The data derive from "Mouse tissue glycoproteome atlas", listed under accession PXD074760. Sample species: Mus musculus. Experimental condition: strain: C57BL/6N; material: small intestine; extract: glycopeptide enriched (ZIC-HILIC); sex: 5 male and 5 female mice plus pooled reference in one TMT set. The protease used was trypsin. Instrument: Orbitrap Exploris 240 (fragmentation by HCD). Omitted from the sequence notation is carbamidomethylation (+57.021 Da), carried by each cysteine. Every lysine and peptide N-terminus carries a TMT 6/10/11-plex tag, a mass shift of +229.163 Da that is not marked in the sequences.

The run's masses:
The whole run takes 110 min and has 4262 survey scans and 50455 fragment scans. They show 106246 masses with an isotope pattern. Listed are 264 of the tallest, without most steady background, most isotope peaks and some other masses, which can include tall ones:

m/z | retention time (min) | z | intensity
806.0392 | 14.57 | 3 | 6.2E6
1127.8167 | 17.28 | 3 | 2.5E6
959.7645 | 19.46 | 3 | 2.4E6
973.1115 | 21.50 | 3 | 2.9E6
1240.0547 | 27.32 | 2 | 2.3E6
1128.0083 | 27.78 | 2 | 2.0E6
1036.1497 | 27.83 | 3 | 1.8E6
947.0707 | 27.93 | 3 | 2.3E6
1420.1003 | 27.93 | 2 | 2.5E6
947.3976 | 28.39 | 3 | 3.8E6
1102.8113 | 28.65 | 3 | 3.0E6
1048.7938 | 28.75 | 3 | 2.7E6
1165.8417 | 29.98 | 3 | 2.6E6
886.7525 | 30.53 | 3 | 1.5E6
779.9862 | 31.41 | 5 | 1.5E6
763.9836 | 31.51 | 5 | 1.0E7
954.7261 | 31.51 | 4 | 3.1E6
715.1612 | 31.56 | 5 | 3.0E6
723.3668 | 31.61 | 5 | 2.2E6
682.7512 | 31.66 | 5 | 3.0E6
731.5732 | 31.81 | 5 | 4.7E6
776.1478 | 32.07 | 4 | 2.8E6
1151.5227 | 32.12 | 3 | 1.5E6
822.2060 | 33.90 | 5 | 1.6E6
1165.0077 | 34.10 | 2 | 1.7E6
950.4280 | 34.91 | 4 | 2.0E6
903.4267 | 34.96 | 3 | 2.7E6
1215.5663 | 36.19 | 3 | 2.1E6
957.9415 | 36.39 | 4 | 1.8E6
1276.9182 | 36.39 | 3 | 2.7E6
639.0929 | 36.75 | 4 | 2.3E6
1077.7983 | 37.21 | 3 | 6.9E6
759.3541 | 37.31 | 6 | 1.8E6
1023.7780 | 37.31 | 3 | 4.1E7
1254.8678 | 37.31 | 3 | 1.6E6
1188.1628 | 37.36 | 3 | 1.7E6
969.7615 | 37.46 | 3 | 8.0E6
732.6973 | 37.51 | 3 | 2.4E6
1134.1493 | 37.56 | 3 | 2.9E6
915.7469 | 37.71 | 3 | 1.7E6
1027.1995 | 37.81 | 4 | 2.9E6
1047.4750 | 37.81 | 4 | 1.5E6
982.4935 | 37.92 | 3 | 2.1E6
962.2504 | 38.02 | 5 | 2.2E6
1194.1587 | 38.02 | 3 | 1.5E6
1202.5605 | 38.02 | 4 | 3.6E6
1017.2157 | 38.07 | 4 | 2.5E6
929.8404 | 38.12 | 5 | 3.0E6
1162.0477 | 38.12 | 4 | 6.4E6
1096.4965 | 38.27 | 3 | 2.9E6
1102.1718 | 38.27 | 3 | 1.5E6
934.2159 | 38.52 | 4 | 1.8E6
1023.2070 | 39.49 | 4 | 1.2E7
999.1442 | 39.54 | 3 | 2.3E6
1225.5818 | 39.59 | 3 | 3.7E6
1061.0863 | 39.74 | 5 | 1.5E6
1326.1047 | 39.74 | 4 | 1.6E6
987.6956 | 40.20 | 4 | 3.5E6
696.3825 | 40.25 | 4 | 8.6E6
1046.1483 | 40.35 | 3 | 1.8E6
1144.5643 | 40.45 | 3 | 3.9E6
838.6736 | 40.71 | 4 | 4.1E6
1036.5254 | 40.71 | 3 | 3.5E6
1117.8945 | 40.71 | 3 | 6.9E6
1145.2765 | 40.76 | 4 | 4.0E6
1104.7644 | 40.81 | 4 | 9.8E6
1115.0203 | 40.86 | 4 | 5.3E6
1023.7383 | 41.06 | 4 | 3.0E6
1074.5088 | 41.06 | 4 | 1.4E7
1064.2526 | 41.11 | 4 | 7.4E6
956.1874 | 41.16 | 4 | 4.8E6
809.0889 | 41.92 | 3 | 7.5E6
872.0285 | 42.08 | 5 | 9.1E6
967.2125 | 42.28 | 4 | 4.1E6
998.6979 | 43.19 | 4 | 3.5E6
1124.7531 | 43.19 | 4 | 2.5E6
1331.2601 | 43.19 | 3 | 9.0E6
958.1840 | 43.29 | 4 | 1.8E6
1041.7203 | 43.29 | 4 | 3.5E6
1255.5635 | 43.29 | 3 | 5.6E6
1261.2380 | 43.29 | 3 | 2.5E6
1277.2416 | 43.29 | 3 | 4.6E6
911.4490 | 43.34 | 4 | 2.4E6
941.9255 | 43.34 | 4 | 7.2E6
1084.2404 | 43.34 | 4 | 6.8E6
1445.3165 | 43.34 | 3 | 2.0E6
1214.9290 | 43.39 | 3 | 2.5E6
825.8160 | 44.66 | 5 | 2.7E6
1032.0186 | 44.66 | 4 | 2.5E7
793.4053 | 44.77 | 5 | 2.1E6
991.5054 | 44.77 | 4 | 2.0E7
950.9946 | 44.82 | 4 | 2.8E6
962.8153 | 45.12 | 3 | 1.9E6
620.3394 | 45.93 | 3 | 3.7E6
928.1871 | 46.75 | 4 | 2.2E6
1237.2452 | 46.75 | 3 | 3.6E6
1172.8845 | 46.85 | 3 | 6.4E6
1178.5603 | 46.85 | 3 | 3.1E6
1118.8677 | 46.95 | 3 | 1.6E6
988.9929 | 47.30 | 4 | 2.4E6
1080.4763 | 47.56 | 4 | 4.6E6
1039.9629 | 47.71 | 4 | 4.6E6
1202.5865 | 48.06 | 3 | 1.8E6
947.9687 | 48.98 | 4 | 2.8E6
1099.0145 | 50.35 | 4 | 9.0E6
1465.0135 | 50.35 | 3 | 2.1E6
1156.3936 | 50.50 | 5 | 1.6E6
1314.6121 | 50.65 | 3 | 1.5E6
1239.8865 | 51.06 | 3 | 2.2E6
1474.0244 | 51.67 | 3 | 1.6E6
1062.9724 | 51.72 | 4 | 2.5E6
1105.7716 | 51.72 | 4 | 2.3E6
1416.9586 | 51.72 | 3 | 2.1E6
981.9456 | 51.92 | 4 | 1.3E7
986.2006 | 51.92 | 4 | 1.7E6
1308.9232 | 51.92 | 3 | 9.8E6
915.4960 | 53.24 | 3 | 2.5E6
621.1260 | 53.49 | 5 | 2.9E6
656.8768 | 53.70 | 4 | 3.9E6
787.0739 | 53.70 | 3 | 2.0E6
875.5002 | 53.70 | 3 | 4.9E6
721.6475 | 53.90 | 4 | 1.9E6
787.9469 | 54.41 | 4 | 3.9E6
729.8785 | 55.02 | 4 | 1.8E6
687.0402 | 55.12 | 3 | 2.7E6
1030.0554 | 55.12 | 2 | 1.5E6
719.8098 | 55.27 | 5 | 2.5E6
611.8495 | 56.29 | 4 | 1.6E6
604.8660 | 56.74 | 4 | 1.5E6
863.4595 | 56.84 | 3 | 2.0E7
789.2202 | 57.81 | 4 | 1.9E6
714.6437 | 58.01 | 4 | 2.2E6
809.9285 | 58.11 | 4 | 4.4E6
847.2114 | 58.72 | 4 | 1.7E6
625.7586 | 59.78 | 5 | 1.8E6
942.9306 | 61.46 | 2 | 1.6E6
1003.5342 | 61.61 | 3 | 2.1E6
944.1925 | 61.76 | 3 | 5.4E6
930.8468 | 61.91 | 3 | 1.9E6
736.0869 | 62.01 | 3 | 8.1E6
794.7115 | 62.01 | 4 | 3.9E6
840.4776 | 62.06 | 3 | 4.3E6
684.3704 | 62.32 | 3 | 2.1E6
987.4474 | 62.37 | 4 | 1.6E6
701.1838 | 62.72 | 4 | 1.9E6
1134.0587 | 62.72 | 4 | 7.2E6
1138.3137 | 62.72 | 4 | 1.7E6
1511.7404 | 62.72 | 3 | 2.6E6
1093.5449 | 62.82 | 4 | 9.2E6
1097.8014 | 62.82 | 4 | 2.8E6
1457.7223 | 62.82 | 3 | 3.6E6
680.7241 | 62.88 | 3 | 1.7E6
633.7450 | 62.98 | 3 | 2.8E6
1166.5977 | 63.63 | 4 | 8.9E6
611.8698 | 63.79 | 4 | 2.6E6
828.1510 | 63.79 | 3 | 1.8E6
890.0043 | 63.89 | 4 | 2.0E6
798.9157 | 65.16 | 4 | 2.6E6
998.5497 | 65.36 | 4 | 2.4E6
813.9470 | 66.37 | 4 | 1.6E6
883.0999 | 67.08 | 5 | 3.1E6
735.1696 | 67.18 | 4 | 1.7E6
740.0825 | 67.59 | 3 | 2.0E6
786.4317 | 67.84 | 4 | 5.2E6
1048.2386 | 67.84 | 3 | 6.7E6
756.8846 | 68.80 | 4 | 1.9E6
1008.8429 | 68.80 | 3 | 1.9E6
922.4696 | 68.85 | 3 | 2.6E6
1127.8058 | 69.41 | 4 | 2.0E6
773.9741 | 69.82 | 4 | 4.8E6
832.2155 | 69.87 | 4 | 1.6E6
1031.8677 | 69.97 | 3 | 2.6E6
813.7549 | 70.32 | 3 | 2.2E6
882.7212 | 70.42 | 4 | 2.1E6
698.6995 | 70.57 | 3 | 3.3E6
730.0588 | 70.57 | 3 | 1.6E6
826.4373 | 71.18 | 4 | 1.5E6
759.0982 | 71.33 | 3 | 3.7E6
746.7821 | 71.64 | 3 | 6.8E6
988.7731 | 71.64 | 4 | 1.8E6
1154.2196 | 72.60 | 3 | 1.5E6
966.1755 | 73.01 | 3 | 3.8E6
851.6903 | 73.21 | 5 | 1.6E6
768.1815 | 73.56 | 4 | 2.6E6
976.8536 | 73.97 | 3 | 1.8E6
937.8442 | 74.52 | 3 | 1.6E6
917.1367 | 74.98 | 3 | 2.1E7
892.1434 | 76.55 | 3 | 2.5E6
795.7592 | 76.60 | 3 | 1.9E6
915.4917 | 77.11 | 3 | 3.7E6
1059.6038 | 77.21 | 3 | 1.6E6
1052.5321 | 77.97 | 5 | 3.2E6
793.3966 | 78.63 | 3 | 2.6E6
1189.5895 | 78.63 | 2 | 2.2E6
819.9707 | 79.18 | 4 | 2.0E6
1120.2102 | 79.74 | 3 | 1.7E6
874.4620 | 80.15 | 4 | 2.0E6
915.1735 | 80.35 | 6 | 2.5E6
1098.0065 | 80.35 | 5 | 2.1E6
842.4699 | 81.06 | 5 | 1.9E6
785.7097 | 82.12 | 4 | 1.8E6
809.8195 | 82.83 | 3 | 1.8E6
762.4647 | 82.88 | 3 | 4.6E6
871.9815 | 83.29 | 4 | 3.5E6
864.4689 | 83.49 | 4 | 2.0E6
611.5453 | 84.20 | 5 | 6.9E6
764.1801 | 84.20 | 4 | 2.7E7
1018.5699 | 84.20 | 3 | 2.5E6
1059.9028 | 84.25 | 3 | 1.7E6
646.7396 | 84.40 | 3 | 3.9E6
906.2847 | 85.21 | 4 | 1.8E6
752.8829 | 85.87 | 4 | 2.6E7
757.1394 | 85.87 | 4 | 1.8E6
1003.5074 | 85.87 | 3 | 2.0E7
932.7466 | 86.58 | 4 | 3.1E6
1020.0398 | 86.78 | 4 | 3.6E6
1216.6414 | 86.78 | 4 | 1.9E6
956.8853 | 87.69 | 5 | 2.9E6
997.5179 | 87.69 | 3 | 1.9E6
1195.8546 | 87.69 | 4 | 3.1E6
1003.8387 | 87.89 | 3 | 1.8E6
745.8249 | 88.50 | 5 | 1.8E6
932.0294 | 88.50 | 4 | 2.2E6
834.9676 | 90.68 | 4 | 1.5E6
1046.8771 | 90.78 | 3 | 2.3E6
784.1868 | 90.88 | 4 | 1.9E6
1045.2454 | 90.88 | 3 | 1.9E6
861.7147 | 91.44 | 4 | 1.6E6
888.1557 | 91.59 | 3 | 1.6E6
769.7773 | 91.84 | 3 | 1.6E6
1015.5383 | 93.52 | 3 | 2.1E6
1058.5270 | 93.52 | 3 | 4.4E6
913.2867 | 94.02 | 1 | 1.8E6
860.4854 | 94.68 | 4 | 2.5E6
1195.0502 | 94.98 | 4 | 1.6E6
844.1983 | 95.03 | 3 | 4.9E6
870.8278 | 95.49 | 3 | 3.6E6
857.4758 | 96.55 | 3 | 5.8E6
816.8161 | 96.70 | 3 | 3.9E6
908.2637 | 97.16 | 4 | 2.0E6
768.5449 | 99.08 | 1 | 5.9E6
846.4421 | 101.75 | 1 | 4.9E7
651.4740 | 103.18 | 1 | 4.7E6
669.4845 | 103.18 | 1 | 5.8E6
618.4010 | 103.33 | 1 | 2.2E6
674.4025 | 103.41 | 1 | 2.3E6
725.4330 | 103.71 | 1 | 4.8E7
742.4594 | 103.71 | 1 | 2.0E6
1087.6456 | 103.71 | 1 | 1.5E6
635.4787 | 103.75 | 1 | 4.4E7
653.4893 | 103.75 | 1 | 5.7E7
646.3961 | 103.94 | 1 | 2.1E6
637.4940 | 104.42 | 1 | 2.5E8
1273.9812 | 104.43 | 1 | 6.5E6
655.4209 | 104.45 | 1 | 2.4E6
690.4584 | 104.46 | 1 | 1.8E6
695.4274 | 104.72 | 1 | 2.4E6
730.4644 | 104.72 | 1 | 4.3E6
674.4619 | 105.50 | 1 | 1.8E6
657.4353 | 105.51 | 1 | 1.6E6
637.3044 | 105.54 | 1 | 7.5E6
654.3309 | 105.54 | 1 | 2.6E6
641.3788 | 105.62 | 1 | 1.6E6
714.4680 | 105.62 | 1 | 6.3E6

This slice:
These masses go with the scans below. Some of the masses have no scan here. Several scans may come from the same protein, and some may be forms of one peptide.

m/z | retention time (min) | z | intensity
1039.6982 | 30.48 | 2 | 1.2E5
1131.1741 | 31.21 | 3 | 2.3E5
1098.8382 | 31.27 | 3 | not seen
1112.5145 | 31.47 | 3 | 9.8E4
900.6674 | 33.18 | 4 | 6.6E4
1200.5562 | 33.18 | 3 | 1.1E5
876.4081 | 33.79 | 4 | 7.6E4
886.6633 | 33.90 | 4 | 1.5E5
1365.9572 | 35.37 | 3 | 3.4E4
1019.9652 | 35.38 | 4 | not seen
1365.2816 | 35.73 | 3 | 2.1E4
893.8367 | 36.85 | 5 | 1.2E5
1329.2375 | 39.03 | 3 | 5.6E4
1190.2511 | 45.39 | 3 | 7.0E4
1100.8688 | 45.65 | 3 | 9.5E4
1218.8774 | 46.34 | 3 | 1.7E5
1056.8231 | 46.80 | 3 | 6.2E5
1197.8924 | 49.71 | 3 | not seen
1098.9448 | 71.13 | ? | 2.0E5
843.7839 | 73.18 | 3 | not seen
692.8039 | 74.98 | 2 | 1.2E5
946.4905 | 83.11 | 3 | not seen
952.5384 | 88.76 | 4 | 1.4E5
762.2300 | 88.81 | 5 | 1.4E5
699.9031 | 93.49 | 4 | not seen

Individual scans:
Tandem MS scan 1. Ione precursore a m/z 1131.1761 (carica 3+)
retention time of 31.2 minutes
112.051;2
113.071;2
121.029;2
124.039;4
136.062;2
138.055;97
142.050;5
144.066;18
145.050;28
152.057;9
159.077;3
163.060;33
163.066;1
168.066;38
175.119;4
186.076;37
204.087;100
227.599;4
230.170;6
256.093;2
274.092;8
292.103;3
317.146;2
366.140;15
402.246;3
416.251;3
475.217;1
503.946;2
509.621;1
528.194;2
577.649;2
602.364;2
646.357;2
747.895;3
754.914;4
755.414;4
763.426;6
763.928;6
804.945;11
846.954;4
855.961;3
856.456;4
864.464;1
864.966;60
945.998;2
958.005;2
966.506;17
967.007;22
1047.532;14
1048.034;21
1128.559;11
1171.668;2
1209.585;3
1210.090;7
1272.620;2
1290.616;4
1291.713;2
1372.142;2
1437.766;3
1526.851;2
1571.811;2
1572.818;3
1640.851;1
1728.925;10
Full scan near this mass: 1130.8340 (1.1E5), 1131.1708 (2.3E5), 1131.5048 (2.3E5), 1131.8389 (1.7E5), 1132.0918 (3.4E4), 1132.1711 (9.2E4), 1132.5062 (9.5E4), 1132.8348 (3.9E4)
ID: WTGHNVTVVQR with an N-glycan of about 1865 Da, composition not settled, taking the precursor as the M+1 isotope peak
Estimated confidence: 0.90
Source protein: Prolow-density lipoprotein receptor-related protein 1 (Lrp1, Q91ZX7)
Matched peaks: HexNAc fragment oxonium at 138.055; HexNAc fragment oxonium at 144.066; int(TG) at 159.077; HexNAc-2H2O oxonium at 168.066; y1 at 175.119; HexNAc-H2O oxonium at 186.076; HexNAc oxonium at 204.087; whole tag at 230.170; HexHexNAc oxonium at 366.140; y3 at 402.246; b1 at 416.251; Hex2HexNAc oxonium at 528.194; y5 at 602.364; Y0 2+ at 763.426; Y0 2+ M+1 at 763.928; Y1 2+ at 864.966; Y2 2+ at 966.506; Y2 2+ M+1 at 967.007; Y3 2+ at 1047.532; Y3 2+ M+1 at 1048.034; Y4 2+ at 1128.559; Y5 2+ at 1209.585; Y5 2+ M+1 at 1210.090; Y1 at 1728.925

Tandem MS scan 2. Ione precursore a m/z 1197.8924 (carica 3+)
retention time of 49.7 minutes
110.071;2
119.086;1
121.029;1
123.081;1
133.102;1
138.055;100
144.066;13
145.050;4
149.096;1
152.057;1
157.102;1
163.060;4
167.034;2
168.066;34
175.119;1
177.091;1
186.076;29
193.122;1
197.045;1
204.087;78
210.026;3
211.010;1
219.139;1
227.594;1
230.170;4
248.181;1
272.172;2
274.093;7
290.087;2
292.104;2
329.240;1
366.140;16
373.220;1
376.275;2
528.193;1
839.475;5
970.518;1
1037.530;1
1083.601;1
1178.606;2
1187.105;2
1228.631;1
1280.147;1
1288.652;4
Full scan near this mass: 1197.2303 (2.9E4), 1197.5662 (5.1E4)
ID: VINQTTCEDLMPQQITPR, glycosylated (about 1216 Da of glycan, composition uncertain), taking the precursor as the M+2 isotope peak
Estimated confidence: 0.90
Source protein: Suppressor of tumorigenicity 14 protein homolog (St14, P56677)
Matched peaks: HexNAc fragment oxonium at 138.055; HexNAc fragment oxonium at 144.066; HexNAc-2H2O oxonium at 168.066; y1 at 175.119; HexNAc-H2O oxonium at 186.076; HexNAc oxonium at 204.087; whole tag at 230.170; y2 at 272.172; b1 at 329.240; HexHexNAc oxonium at 366.140; y3 at 373.220; Hex2HexNAc oxonium at 528.193; y7 at 839.475; y8 at 970.518; y9 at 1083.601; Y0 2+ at 1187.105; Y1 2+ at 1288.652

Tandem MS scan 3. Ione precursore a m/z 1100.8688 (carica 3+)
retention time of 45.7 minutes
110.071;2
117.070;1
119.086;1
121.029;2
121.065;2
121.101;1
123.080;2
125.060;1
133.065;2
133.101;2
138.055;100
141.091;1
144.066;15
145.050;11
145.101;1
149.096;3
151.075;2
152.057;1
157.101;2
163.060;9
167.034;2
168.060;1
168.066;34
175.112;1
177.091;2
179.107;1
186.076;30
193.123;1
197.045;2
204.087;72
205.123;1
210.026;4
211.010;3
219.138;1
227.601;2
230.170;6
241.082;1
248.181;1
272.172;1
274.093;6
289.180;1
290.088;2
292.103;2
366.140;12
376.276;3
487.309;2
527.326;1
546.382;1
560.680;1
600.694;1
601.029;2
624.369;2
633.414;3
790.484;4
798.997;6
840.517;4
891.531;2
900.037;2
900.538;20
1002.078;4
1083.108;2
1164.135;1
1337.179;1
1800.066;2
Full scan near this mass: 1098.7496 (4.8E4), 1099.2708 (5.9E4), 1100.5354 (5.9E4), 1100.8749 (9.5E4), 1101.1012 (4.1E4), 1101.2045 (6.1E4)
ID: GVTHLNISGLK plus an N-glycan near 1703 Da; its composition is open, taking the precursor as the M+1 isotope peak
Estimated confidence: 0.90
Source protein: Prolow-density lipoprotein receptor-related protein 1 (Lrp1, Q91ZX7)
Matched peaks: imm(H) at 110.071; HexNAc fragment oxonium at 138.055; HexNAc fragment oxonium at 144.066; HexNAc-2H2O oxonium at 168.066; HexNAc-H2O oxonium at 186.076; HexNAc oxonium at 204.087; whole tag at 230.170; HexHexNAc oxonium at 366.140; y1 at 376.276; b3 at 487.309; y3 at 546.382; Y1 3+ at 600.694; Y1 3+ M+1 at 601.029; b4 at 624.369; y4 at 633.414; Y0 2+ at 798.997; Y1 2+ at 900.538; Y2 2+ at 1002.078; Y3 2+ at 1083.108; Y4 2+ at 1164.135; Y1 at 1800.066

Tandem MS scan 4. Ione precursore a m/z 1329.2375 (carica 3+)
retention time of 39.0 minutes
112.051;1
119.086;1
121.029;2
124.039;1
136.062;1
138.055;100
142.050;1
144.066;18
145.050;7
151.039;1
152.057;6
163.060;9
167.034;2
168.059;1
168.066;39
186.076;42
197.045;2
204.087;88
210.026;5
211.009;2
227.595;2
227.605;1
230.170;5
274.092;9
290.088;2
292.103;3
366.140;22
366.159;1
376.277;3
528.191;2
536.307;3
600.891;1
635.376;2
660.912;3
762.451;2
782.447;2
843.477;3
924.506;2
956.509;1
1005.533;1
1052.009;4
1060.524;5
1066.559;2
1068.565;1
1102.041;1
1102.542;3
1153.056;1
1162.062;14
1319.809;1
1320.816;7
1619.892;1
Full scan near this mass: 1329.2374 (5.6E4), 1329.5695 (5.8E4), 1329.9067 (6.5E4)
ID: TCVSNCTASQFVCK, glycosylated (about 1865 Da of glycan, composition uncertain), taking the precursor as the M+1 isotope peak
Estimated confidence: 0.90
Source protein: Prolow-density lipoprotein receptor-related protein 1 (Lrp1, Q91ZX7)
Matched peaks: HexNAc fragment oxonium at 138.055; HexNAc fragment oxonium at 144.066; HexNAc-2H2O oxonium at 168.066; HexNAc-H2O oxonium at 186.076; HexNAc oxonium at 204.087; whole tag at 230.170; HexHexNAc oxonium at 366.140; y1 at 376.277; Hex2HexNAc oxonium at 528.191; y2 at 536.307; y3 at 635.376; y4 at 782.447; Y0 2+ at 1060.524; y7 at 1068.565; Y1 2+ at 1162.062

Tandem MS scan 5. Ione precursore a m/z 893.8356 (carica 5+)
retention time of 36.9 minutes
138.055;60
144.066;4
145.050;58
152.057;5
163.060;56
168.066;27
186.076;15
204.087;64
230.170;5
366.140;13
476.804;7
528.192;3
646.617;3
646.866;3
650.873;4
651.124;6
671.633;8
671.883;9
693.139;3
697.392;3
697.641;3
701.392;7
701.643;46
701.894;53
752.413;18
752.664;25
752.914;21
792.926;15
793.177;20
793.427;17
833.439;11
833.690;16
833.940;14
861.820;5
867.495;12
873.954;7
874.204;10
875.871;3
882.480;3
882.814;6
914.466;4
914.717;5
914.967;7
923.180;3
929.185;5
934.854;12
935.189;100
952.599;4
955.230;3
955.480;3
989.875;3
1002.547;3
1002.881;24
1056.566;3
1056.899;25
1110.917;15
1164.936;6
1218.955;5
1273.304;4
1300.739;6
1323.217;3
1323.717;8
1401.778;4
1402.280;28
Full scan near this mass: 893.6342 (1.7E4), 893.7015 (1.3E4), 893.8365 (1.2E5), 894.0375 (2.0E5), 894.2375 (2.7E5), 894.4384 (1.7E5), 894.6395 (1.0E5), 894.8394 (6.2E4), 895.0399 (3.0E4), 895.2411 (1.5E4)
ID: no confident match

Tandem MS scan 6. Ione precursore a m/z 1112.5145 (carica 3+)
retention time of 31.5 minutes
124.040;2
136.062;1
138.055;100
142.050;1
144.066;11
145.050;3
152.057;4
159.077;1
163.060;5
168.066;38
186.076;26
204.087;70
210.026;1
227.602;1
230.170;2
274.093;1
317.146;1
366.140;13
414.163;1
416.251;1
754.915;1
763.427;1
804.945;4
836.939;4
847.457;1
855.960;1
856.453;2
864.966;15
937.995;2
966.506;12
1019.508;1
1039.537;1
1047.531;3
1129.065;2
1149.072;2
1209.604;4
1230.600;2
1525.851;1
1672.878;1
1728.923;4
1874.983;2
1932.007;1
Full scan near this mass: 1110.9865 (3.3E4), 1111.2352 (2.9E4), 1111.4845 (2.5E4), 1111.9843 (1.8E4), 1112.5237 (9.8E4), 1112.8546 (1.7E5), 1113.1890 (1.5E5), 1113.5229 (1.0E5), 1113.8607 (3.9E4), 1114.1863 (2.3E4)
ID: no reliable match

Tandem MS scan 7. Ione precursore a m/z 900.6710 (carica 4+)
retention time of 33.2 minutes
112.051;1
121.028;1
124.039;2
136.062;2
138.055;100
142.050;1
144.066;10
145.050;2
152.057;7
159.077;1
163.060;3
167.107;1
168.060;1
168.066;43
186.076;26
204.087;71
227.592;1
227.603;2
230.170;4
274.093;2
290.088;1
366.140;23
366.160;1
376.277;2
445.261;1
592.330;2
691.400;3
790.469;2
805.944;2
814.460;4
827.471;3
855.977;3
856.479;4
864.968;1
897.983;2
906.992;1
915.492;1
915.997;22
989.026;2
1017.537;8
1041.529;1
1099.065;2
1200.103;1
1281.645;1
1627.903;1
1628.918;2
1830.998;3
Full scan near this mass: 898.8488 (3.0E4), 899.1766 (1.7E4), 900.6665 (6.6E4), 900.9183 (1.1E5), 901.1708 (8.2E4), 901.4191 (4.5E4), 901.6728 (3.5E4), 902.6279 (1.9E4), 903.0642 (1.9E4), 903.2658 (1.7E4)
ID: SQFVVSSNSSK carrying about 1972 Da of N-glycan of unsettled composition
Estimated confidence: 0.90
Source protein: Suppressor of tumorigenicity 14 protein homolog (St14, P56677)
Matched peaks: HexNAc fragment oxonium at 138.055; HexNAc fragment oxonium at 144.066; HexNAc-2H2O oxonium at 168.066; HexNAc-H2O oxonium at 186.076; HexNAc oxonium at 204.087; whole tag at 230.170; HexHexNAc oxonium at 366.140; y1 at 376.277; b2 at 445.261; b3 at 592.330; b4 at 691.400; b5 at 790.469; Y0 2+ at 814.460; Y1 2+ at 915.997; Y1+Fuc 2+ at 989.026; Y2 2+ at 1017.537; Y0 at 1627.903; Y0 M+1 at 1628.918; Y1 at 1830.998

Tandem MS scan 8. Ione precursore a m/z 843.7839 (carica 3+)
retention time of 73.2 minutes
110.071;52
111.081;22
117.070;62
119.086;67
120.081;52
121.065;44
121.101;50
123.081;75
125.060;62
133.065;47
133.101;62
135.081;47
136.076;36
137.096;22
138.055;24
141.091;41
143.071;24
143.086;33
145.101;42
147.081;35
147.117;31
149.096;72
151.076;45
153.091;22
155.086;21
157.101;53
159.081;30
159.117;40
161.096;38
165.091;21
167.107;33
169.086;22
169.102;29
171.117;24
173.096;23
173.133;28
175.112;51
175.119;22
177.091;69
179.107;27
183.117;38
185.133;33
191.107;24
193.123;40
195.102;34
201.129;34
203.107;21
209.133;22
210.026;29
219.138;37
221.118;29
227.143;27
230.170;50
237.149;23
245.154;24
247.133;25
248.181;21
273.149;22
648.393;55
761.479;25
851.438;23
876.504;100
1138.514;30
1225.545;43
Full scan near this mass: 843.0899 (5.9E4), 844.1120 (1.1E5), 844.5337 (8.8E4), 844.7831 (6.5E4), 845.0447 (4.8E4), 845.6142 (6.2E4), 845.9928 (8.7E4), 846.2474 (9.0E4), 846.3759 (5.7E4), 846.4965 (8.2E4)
ID: AVTFIDLTTLSGDDTFSNVQR
Estimated confidence: 0.90
Source protein: Deoxyribose-phosphate aldolase (Dera, Q91YP3)
Matched peaks: imm(F) at 120.081; y1 at 175.119; whole tag at 230.170; b4 at 648.393; b5 at 761.479; y7 at 851.438; b6 at 876.504; y10 at 1138.514; y11 at 1225.545

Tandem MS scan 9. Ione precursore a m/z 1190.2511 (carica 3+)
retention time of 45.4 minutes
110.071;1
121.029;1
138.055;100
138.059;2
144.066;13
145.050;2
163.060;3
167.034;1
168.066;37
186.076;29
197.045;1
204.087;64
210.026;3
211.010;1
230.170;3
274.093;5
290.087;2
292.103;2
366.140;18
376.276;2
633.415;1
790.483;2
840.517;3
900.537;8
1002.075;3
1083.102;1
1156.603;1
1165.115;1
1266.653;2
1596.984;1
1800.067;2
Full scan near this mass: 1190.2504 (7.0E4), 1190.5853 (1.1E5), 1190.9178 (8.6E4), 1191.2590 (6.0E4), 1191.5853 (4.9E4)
ID: GVTHLNISGLK with an N-glycan of about 1972 Da, composition not settled
Estimated confidence: 0.90
Source protein: Prolow-density lipoprotein receptor-related protein 1 (Lrp1, Q91ZX7)
Matched peaks: imm(H) at 110.071; HexNAc fragment oxonium at 138.055; HexNAc fragment oxonium at 144.066; HexNAc-2H2O oxonium at 168.066; HexNAc-H2O oxonium at 186.076; HexNAc oxonium at 204.087; whole tag at 230.170; HexHexNAc oxonium at 366.140; y1 at 376.276; y4 at 633.415; Y1 2+ at 900.537; Y2 2+ at 1002.075; Y3 2+ at 1083.102; Y0 at 1596.984; Y1 at 1800.067

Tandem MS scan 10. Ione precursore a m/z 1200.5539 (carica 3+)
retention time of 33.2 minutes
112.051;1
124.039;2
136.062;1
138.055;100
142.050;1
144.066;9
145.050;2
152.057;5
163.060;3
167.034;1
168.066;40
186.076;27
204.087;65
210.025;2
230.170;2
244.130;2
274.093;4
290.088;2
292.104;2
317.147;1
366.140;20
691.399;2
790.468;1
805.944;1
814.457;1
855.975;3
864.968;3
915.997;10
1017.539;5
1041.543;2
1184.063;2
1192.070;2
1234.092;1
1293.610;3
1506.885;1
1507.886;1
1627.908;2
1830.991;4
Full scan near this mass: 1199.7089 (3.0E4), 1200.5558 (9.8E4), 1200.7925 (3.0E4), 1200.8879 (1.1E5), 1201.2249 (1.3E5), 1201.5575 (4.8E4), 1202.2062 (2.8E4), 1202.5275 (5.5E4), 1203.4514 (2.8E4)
ID: SQFVVSSNSSK with an N-glycan of about 1972 Da, composition not settled
Estimated confidence: 0.90
Source protein: Suppressor of tumorigenicity 14 protein homolog (St14, P56677)
Matched peaks: HexNAc fragment oxonium at 138.055; HexNAc fragment oxonium at 144.066; HexNAc-2H2O oxonium at 168.066; HexNAc-H2O oxonium at 186.076; HexNAc oxonium at 204.087; whole tag at 230.170; HexHexNAc oxonium at 366.140; b4 at 691.399; b5 at 790.468; Y0 2+ at 814.457; Y1 2+ at 915.997; Y2 2+ at 1017.539; Y0 at 1627.908; Y1 at 1830.991

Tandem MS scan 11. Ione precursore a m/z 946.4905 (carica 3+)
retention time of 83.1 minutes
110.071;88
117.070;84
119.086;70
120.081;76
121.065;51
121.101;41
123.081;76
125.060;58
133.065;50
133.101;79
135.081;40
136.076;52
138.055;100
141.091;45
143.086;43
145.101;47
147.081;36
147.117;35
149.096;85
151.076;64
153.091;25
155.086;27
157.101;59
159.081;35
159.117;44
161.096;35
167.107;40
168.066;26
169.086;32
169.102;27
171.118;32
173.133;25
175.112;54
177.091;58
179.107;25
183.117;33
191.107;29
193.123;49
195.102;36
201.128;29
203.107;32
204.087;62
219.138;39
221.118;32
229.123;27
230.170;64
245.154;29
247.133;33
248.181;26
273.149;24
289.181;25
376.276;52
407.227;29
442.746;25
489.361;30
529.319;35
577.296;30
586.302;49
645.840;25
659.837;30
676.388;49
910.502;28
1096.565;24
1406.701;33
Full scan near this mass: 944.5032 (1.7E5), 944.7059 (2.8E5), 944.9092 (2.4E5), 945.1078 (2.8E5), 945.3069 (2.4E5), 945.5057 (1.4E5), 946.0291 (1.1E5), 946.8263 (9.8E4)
ID: ALDFHAETGFIYFADTTSYLIGR
Estimated confidence: 0.90
Source protein: Prolow-density lipoprotein receptor-related protein 1 (Lrp1, Q91ZX7)
Matched peaks: imm(H) at 110.071; imm(F) at 120.081; imm(Y) at 136.076; whole tag at 230.170; b5 2+ at 407.227; b6 2+ at 442.746; b3 at 529.319; b9-H2O 2+ at 577.296; b9 2+ at 586.302; b10 2+ at 659.837; b4 at 676.388; y8 at 910.502; y10 at 1096.565; y12 at 1406.701

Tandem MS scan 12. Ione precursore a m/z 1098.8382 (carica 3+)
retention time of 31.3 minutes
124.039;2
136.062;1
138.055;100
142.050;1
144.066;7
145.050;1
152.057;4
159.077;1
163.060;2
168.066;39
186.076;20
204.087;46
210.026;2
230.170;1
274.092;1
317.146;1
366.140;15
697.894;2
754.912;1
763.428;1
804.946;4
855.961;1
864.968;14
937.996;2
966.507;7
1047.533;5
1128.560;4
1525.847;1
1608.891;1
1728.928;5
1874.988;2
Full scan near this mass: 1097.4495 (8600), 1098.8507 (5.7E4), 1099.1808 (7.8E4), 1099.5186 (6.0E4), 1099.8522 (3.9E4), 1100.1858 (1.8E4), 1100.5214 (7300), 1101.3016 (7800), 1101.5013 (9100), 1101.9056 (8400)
ID: unknown

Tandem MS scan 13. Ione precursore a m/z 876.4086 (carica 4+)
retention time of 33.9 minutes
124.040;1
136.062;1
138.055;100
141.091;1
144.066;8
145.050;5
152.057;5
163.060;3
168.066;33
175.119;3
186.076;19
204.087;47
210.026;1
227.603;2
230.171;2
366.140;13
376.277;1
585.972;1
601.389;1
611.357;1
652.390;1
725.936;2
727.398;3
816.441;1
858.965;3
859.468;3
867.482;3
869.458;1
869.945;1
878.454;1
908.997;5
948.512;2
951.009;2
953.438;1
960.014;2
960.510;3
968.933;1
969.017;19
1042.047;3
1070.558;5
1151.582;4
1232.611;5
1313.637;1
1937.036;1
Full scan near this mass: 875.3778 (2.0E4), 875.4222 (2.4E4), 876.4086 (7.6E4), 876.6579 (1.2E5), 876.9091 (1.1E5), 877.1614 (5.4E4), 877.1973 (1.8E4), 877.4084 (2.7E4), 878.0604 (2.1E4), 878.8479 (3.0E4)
ID: MHLNGSNVQVLHR with an N-glycan of about 1769 Da, composition not settled
Estimated confidence: 0.90
Source protein: Prolow-density lipoprotein receptor-related protein 1 (Lrp1, Q91ZX7)
Matched peaks: HexNAc fragment oxonium at 138.055; HexNAc fragment oxonium at 144.066; HexNAc-2H2O oxonium at 168.066; y1 at 175.119; HexNAc-H2O oxonium at 186.076; HexNAc oxonium at 204.087; whole tag at 230.171; HexHexNAc oxonium at 366.140; b3 at 611.357; y5 at 652.390; Y0 2+ at 867.482; b6 at 869.458; Y1 2+ at 969.017; Y1+Fuc 2+ at 1042.047; Y2 2+ at 1070.558; Y3 2+ at 1151.582; Y4 2+ at 1232.611; Y5 2+ at 1313.637; Y1 at 1937.036

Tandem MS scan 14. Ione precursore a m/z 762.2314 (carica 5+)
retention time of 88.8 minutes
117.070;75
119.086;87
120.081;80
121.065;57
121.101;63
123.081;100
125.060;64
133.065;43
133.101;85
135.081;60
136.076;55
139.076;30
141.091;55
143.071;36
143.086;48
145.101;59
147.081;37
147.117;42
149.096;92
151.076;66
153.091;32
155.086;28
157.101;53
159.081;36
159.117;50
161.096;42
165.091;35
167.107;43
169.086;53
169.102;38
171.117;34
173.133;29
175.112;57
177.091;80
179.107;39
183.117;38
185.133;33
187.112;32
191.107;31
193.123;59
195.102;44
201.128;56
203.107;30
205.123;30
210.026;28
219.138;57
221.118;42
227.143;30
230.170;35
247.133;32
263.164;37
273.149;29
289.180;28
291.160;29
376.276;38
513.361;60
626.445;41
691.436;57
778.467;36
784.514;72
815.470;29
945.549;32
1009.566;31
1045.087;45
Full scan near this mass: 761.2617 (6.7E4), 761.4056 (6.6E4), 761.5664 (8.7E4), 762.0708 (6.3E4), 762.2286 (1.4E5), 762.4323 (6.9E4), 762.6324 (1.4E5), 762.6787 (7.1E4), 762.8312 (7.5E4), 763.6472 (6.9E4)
ID: VALITGITGQDGSYLAEFLLEKGYEVHGIVR
Estimated confidence: 0.60
Source protein: GDP-mannose 4,6 dehydratase (Gmds, Q8K0C9), if the peptide is right
Matched peaks: imm(F) at 120.081; imm(Y) at 136.076; whole tag at 230.170; b3 at 513.361; b4 at 626.445; b6 at 784.514; y15 2+ at 1009.566; y16 2+ at 1045.087

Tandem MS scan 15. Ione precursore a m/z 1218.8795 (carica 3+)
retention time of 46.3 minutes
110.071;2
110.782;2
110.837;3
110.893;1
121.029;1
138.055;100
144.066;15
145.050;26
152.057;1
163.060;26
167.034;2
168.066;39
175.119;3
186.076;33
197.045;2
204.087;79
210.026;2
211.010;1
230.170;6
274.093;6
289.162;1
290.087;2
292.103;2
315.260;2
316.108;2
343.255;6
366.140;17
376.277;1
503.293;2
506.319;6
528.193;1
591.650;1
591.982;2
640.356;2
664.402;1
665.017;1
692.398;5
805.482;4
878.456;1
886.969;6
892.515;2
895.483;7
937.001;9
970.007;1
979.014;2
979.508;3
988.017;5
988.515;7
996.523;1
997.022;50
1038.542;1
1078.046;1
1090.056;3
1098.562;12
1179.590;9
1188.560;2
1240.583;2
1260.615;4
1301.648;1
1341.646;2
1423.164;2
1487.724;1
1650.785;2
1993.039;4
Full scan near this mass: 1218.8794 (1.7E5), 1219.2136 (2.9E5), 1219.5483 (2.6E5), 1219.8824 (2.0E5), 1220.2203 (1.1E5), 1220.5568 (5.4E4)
ID: LYWISSGNHTINR plus an N-glycan near 1865 Da; its composition is open
Estimated confidence: 0.90
Source protein: Prolow-density lipoprotein receptor-related protein 1 (Lrp1, Q91ZX7)
Matched peaks: imm(H) at 110.071; HexNAc fragment oxonium at 138.055; HexNAc fragment oxonium at 144.066; HexNAc-2H2O oxonium at 168.066; y1 at 175.119; HexNAc-H2O oxonium at 186.076; HexNAc oxonium at 204.087; whole tag at 230.170; y2 at 289.162; a1 at 315.260; b1 at 343.255; HexHexNAc oxonium at 366.140; y4 at 503.293; b2 at 506.319; Hex2HexNAc oxonium at 528.193; y5 at 640.356; a3 at 664.402; Y1 3+ at 665.017; b3 at 692.398; b4 at 805.482; b5 at 892.515; Y0 2+ at 895.483; Y1 2+ at 997.022; y10 at 1098.562; Y3 2+ at 1179.590; Y4 2+ at 1260.615; Y5 2+ at 1341.646; Y1 at 1993.039

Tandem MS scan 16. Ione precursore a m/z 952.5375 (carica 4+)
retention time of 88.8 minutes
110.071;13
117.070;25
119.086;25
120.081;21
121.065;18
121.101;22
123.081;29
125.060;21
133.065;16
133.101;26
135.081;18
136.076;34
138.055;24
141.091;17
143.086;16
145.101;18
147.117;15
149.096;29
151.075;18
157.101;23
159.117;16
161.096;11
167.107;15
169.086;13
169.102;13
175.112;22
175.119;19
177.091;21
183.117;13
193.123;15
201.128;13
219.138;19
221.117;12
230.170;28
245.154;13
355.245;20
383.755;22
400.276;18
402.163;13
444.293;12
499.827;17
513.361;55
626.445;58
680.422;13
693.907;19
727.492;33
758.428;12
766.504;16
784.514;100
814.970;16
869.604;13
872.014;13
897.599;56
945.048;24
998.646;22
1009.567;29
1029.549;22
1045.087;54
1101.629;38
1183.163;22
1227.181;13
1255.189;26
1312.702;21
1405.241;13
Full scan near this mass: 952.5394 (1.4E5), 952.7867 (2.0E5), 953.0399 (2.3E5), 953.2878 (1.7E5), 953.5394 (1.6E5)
ID: VALITGITGQDGSYLAEFLLEKGYEVHGIVR
Estimated confidence: 0.99
Source protein: GDP-mannose 4,6 dehydratase (Gmds, Q8K0C9)
Matched peaks: imm(H) at 110.071; imm(F) at 120.081; imm(Y) at 136.076; y1 at 175.119; whole tag at 230.170; b2 at 400.276; int(TGQD) at 402.163; y4 at 444.293; b3 at 513.361; b4 at 626.445; y6 at 680.422; y10 2+ at 693.907; b5 at 727.492; y11 2+ at 758.428; b6-H2O at 766.504; b6 at 784.514; y12 2+ at 814.970; a7 at 869.604; b7 at 897.599; y14 2+ at 945.048; b8 at 998.646; y15 2+ at 1009.567; y9 at 1029.549; y16 2+ at 1045.087; y17 2+ at 1101.629; y18 2+ at 1183.163; y20 2+ at 1255.189; y21 2+ at 1312.702; y23 2+ at 1405.241

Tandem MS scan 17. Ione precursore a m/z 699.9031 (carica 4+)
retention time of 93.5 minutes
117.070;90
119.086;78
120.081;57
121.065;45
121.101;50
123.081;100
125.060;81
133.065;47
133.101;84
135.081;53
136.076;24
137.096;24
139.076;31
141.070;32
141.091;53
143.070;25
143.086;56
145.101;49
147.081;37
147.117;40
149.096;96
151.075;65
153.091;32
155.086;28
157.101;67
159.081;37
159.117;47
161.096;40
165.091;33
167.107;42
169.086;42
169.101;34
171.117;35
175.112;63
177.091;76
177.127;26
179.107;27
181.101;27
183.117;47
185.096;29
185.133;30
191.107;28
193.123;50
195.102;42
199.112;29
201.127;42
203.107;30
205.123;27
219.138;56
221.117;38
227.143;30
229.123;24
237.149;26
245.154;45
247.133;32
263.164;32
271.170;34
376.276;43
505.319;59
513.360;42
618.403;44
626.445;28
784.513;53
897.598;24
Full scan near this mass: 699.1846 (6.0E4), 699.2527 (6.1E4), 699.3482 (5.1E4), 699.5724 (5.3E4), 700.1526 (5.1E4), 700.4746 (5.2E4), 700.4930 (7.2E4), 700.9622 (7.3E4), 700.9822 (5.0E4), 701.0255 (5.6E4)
Against scan 16, this peptide measures about 1010.54 Da lighter. The peaks in common include scan 16's b3, b4, b6 and b7.
ID: VALITGITGQDGSYLAEFLLEK
Estimated confidence: 0.90
Source protein: GDP-mannose 4,6 dehydratase (Gmds, Q8K0C9)
Matched peaks: imm(F) at 120.081; imm(Y) at 136.076; y1 at 376.276; y2 at 505.319; b3 at 513.360; y3 at 618.403; b4 at 626.445; b6 at 784.513; b7 at 897.598

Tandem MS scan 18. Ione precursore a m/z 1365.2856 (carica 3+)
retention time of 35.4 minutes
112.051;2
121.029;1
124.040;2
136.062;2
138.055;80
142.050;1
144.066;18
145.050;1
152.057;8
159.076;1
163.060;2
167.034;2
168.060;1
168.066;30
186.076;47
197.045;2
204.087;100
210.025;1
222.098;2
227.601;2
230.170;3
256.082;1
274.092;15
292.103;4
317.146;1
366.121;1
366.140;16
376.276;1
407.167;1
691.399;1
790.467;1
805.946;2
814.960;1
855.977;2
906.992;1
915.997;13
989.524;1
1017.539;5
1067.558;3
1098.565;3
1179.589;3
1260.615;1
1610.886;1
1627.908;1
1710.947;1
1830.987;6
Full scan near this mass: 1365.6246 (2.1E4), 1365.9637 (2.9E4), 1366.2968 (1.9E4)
ID: SQFVVSSNSSK plus an N-glycan near 2466 Da; its composition is open
Estimated confidence: 0.90
Source protein: Suppressor of tumorigenicity 14 protein homolog (St14, P56677)
Matched peaks: HexNAc fragment oxonium at 138.055; HexNAc fragment oxonium at 144.066; HexNAc-2H2O oxonium at 168.066; HexNAc-H2O oxonium at 186.076; HexNAc oxonium at 204.087; whole tag at 230.170; NeuAc-H2O oxonium at 274.092; NeuAc oxonium at 292.103; HexHexNAc oxonium at 366.140; y1 at 376.276; b4 at 691.399; b5 at 790.467; Y1 2+ at 915.997; Y2 2+ at 1017.539; Y3 2+ at 1098.565; Y4 2+ at 1179.589; Y5 2+ at 1260.615; Y0 at 1627.908; Y1 at 1830.987

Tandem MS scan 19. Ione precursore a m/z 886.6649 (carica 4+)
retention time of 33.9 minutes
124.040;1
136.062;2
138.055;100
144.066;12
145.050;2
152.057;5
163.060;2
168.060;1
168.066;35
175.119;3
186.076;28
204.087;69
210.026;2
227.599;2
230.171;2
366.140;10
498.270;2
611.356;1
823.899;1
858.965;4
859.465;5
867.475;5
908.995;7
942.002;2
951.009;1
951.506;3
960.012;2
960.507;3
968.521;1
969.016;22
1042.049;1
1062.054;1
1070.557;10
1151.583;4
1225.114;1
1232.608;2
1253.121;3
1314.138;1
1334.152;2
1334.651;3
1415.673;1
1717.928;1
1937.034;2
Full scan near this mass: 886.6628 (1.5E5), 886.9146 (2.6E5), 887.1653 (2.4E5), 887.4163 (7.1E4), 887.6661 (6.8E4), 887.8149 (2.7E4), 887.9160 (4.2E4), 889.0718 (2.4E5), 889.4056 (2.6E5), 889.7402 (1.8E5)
ID: MHLNGSNVQVLHR plus an N-glycan near 1810 Da; its composition is open
Estimated confidence: 0.90
Source protein: Prolow-density lipoprotein receptor-related protein 1 (Lrp1, Q91ZX7)
Matched peaks: HexNAc fragment oxonium at 138.055; HexNAc fragment oxonium at 144.066; HexNAc-2H2O oxonium at 168.066; y1 at 175.119; HexNAc-H2O oxonium at 186.076; HexNAc oxonium at 204.087; whole tag at 230.171; HexHexNAc oxonium at 366.140; b2 at 498.270; b3 at 611.356; Y0 2+ at 867.475; Y1 2+ at 969.016; Y1+Fuc 2+ at 1042.049; Y2 2+ at 1070.557; Y3 2+ at 1151.583; Y4 2+ at 1232.608; Y1 at 1937.034

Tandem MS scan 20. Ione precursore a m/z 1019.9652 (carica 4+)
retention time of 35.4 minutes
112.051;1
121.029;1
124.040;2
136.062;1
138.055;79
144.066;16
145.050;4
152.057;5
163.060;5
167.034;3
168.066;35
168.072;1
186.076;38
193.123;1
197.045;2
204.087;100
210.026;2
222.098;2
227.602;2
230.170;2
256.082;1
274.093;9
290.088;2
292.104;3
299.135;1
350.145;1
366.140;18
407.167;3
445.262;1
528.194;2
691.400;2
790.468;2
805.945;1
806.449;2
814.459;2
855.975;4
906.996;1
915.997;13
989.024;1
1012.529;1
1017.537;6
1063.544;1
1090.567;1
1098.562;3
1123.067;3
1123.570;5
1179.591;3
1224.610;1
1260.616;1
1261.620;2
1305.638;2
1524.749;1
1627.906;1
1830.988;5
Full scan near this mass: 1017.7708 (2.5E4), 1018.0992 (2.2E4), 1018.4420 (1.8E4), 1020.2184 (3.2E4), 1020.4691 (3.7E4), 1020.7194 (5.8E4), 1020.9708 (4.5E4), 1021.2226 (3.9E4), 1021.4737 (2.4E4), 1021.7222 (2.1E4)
ID: SQFVVSSNSSK carrying about 2449 Da of N-glycan of unsettled composition
Estimated confidence: 0.90
Source protein: Suppressor of tumorigenicity 14 protein homolog (St14, P56677)
Matched peaks: HexNAc fragment oxonium at 138.055; HexNAc fragment oxonium at 144.066; HexNAc-2H2O oxonium at 168.066; HexNAc-H2O oxonium at 186.076; HexNAc oxonium at 204.087; whole tag at 230.170; NeuAc-H2O oxonium at 274.093; NeuAc oxonium at 292.104; HexHexNAc oxonium at 366.140; b2 at 445.262; Hex2HexNAc oxonium at 528.194; b4 at 691.400; b5 at 790.468; Y0 2+ at 814.459; Y1 2+ at 915.997; Y2 2+ at 1017.537; Y3 2+ at 1098.562; Y4 2+ at 1179.591; Y5 2+ at 1260.616; Y0 at 1627.906; Y1 at 1830.988

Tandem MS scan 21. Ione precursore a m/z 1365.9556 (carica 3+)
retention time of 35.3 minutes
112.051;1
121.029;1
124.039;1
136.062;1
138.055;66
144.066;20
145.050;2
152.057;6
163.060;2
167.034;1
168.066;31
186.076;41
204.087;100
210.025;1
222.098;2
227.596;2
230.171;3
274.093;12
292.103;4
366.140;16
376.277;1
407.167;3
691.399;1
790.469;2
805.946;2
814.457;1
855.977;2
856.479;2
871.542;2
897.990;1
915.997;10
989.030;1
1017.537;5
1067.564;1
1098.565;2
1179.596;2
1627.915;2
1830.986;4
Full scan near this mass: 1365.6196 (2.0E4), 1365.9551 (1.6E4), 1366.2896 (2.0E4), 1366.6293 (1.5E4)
ID: SQFVVSSNSSK carrying about 2467 Da of N-glycan of unsettled composition, taking the precursor as the M+1 isotope peak
Estimated confidence: 0.90
Source protein: Suppressor of tumorigenicity 14 protein homolog (St14, P56677)
Matched peaks: HexNAc fragment oxonium at 138.055; HexNAc fragment oxonium at 144.066; HexNAc-2H2O oxonium at 168.066; HexNAc-H2O oxonium at 186.076; HexNAc oxonium at 204.087; whole tag at 230.171; HexHexNAc oxonium at 366.140; y1 at 376.277; b4 at 691.399; b5 at 790.469; Y0 2+ at 814.457; Y1 2+ at 915.997; Y1+Fuc 2+ at 989.030; Y2 2+ at 1017.537; Y3 2+ at 1098.565; Y4 2+ at 1179.596; Y0 at 1627.915; Y1 at 1830.986

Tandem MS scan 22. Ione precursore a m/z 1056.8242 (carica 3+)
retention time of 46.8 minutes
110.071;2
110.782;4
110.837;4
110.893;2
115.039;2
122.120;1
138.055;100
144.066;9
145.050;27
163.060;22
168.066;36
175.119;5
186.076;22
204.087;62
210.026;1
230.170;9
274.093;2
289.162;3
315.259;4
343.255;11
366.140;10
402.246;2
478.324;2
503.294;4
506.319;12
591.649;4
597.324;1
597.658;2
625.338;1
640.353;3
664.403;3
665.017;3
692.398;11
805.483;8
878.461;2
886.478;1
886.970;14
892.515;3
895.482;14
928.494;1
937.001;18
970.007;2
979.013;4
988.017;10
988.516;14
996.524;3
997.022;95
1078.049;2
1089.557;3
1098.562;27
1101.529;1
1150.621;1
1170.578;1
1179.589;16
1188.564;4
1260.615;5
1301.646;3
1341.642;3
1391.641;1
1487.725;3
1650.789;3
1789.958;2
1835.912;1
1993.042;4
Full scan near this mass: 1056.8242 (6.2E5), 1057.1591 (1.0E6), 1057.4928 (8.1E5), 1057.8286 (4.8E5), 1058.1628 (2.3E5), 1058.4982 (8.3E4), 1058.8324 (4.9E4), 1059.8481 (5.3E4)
ID: LYWISSGNHTINR, glycosylated (about 1379 Da of glycan, composition uncertain)
Estimated confidence: 0.90
Source protein: Prolow-density lipoprotein receptor-related protein 1 (Lrp1, Q91ZX7)
Matched peaks: imm(H) at 110.071; HexNAc fragment oxonium at 138.055; HexNAc fragment oxonium at 144.066; HexNAc-2H2O oxonium at 168.066; y1 at 175.119; HexNAc-H2O oxonium at 186.076; HexNAc oxonium at 204.087; whole tag at 230.170; y2 at 289.162; a1 at 315.259; b1 at 343.255; HexHexNAc oxonium at 366.140; y3 at 402.246; a2 at 478.324; y4 at 503.294; b2 at 506.319; Y0 3+ at 597.324; Y0 3+ M+1 at 597.658; y5 at 640.353; a3 at 664.403; Y1 3+ at 665.017; b3 at 692.398; b4 at 805.483; b5 at 892.515; Y0 2+ at 895.482; Y1 2+ at 997.022; y10 at 1098.562; b8 at 1150.621; Y3 2+ at 1179.589; Y4 2+ at 1260.615; Y5 2+ at 1341.642; Y0 at 1789.958; Y1 at 1993.042

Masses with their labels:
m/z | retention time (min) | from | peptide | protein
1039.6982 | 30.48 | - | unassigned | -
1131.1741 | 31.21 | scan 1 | WTGHNVTVVQR, glycosylated (about 1865 Da of glycan, composition uncertain), taking the precursor as the M+1 isotope peak | Lrp1
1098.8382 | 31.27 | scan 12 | unassigned | -
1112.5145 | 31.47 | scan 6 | unassigned | -
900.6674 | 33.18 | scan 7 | SQFVVSSNSSK with an N-glycan of about 1972 Da, composition not settled | St14
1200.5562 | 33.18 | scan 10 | SQFVVSSNSSK plus an N-glycan near 1972 Da; its composition is open | St14
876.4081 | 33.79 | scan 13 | MHLNGSNVQVLHR plus an N-glycan near 1769 Da; its composition is open | Lrp1
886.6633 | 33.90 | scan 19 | MHLNGSNVQVLHR plus an N-glycan near 1810 Da; its composition is open | Lrp1
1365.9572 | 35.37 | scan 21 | SQFVVSSNSSK plus an N-glycan near 2467 Da; its composition is open, taking the precursor as the M+1 isotope peak | St14
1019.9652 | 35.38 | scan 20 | SQFVVSSNSSK, glycosylated (about 2449 Da of glycan, composition uncertain) | St14
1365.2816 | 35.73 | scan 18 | SQFVVSSNSSK, glycosylated (about 2466 Da of glycan, composition uncertain) | St14
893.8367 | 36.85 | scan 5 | unassigned | -
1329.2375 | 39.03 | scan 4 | TCVSNCTASQFVCK carrying about 1865 Da of N-glycan of unsettled composition, taking the precursor as the M+1 isotope peak | Lrp1
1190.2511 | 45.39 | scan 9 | GVTHLNISGLK plus an N-glycan near 1972 Da; its composition is open | Lrp1
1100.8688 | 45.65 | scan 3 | GVTHLNISGLK plus an N-glycan near 1703 Da; its composition is open, taking the precursor as the M+1 isotope peak | Lrp1
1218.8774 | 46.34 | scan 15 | LYWISSGNHTINR plus an N-glycan near 1865 Da; its composition is open | Lrp1
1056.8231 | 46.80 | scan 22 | LYWISSGNHTINR plus an N-glycan near 1379 Da; its composition is open | Lrp1
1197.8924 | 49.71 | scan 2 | VINQTTCEDLMPQQITPR, glycosylated (about 1216 Da of glycan, composition uncertain), taking the precursor as the M+2 isotope peak | St14
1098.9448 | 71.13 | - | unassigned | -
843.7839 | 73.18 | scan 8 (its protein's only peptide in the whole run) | AVTFIDLTTLSGDDTFSNVQR | Dera (rests on one peptide)
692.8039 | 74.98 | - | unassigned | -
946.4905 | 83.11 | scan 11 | ALDFHAETGFIYFADTTSYLIGR | Lrp1
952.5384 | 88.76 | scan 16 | VALITGITGQDGSYLAEFLLEKGYEVHGIVR | Gmds
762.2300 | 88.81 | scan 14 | VALITGITGQDGSYLAEFLLEKGYEVHGIVR (uncertain) | Gmds, if the peptide is right
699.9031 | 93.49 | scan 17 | VALITGITGQDGSYLAEFLLEK | Gmds

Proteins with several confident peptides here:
- Scans 1, 3, 4, 9, 11, 13, 15, 19 and 22: 6 peptides of Prolow-density lipoprotein receptor-related protein 1 (Lrp1, Q91ZX7). These scans cover residues 564-586, 1508-1518, 1757-1769, 3087-3099, 3330-3343 and 3949-3959 of its 4545 residues.
- Scans 2, 7, 10, 18, 20 and 21: 2 peptides of Suppressor of tumorigenicity 14 protein homolog (St14, P56677). These scans cover residues 414-424 and 770-787 of its 855 residues.
- Scans 16 and 17: 2 peptides of GDP-mannose 4,6 dehydratase (Gmds, Q8K0C9). These scans cover residues 25-55 of its 372 residues. Scan 14 may belong here too.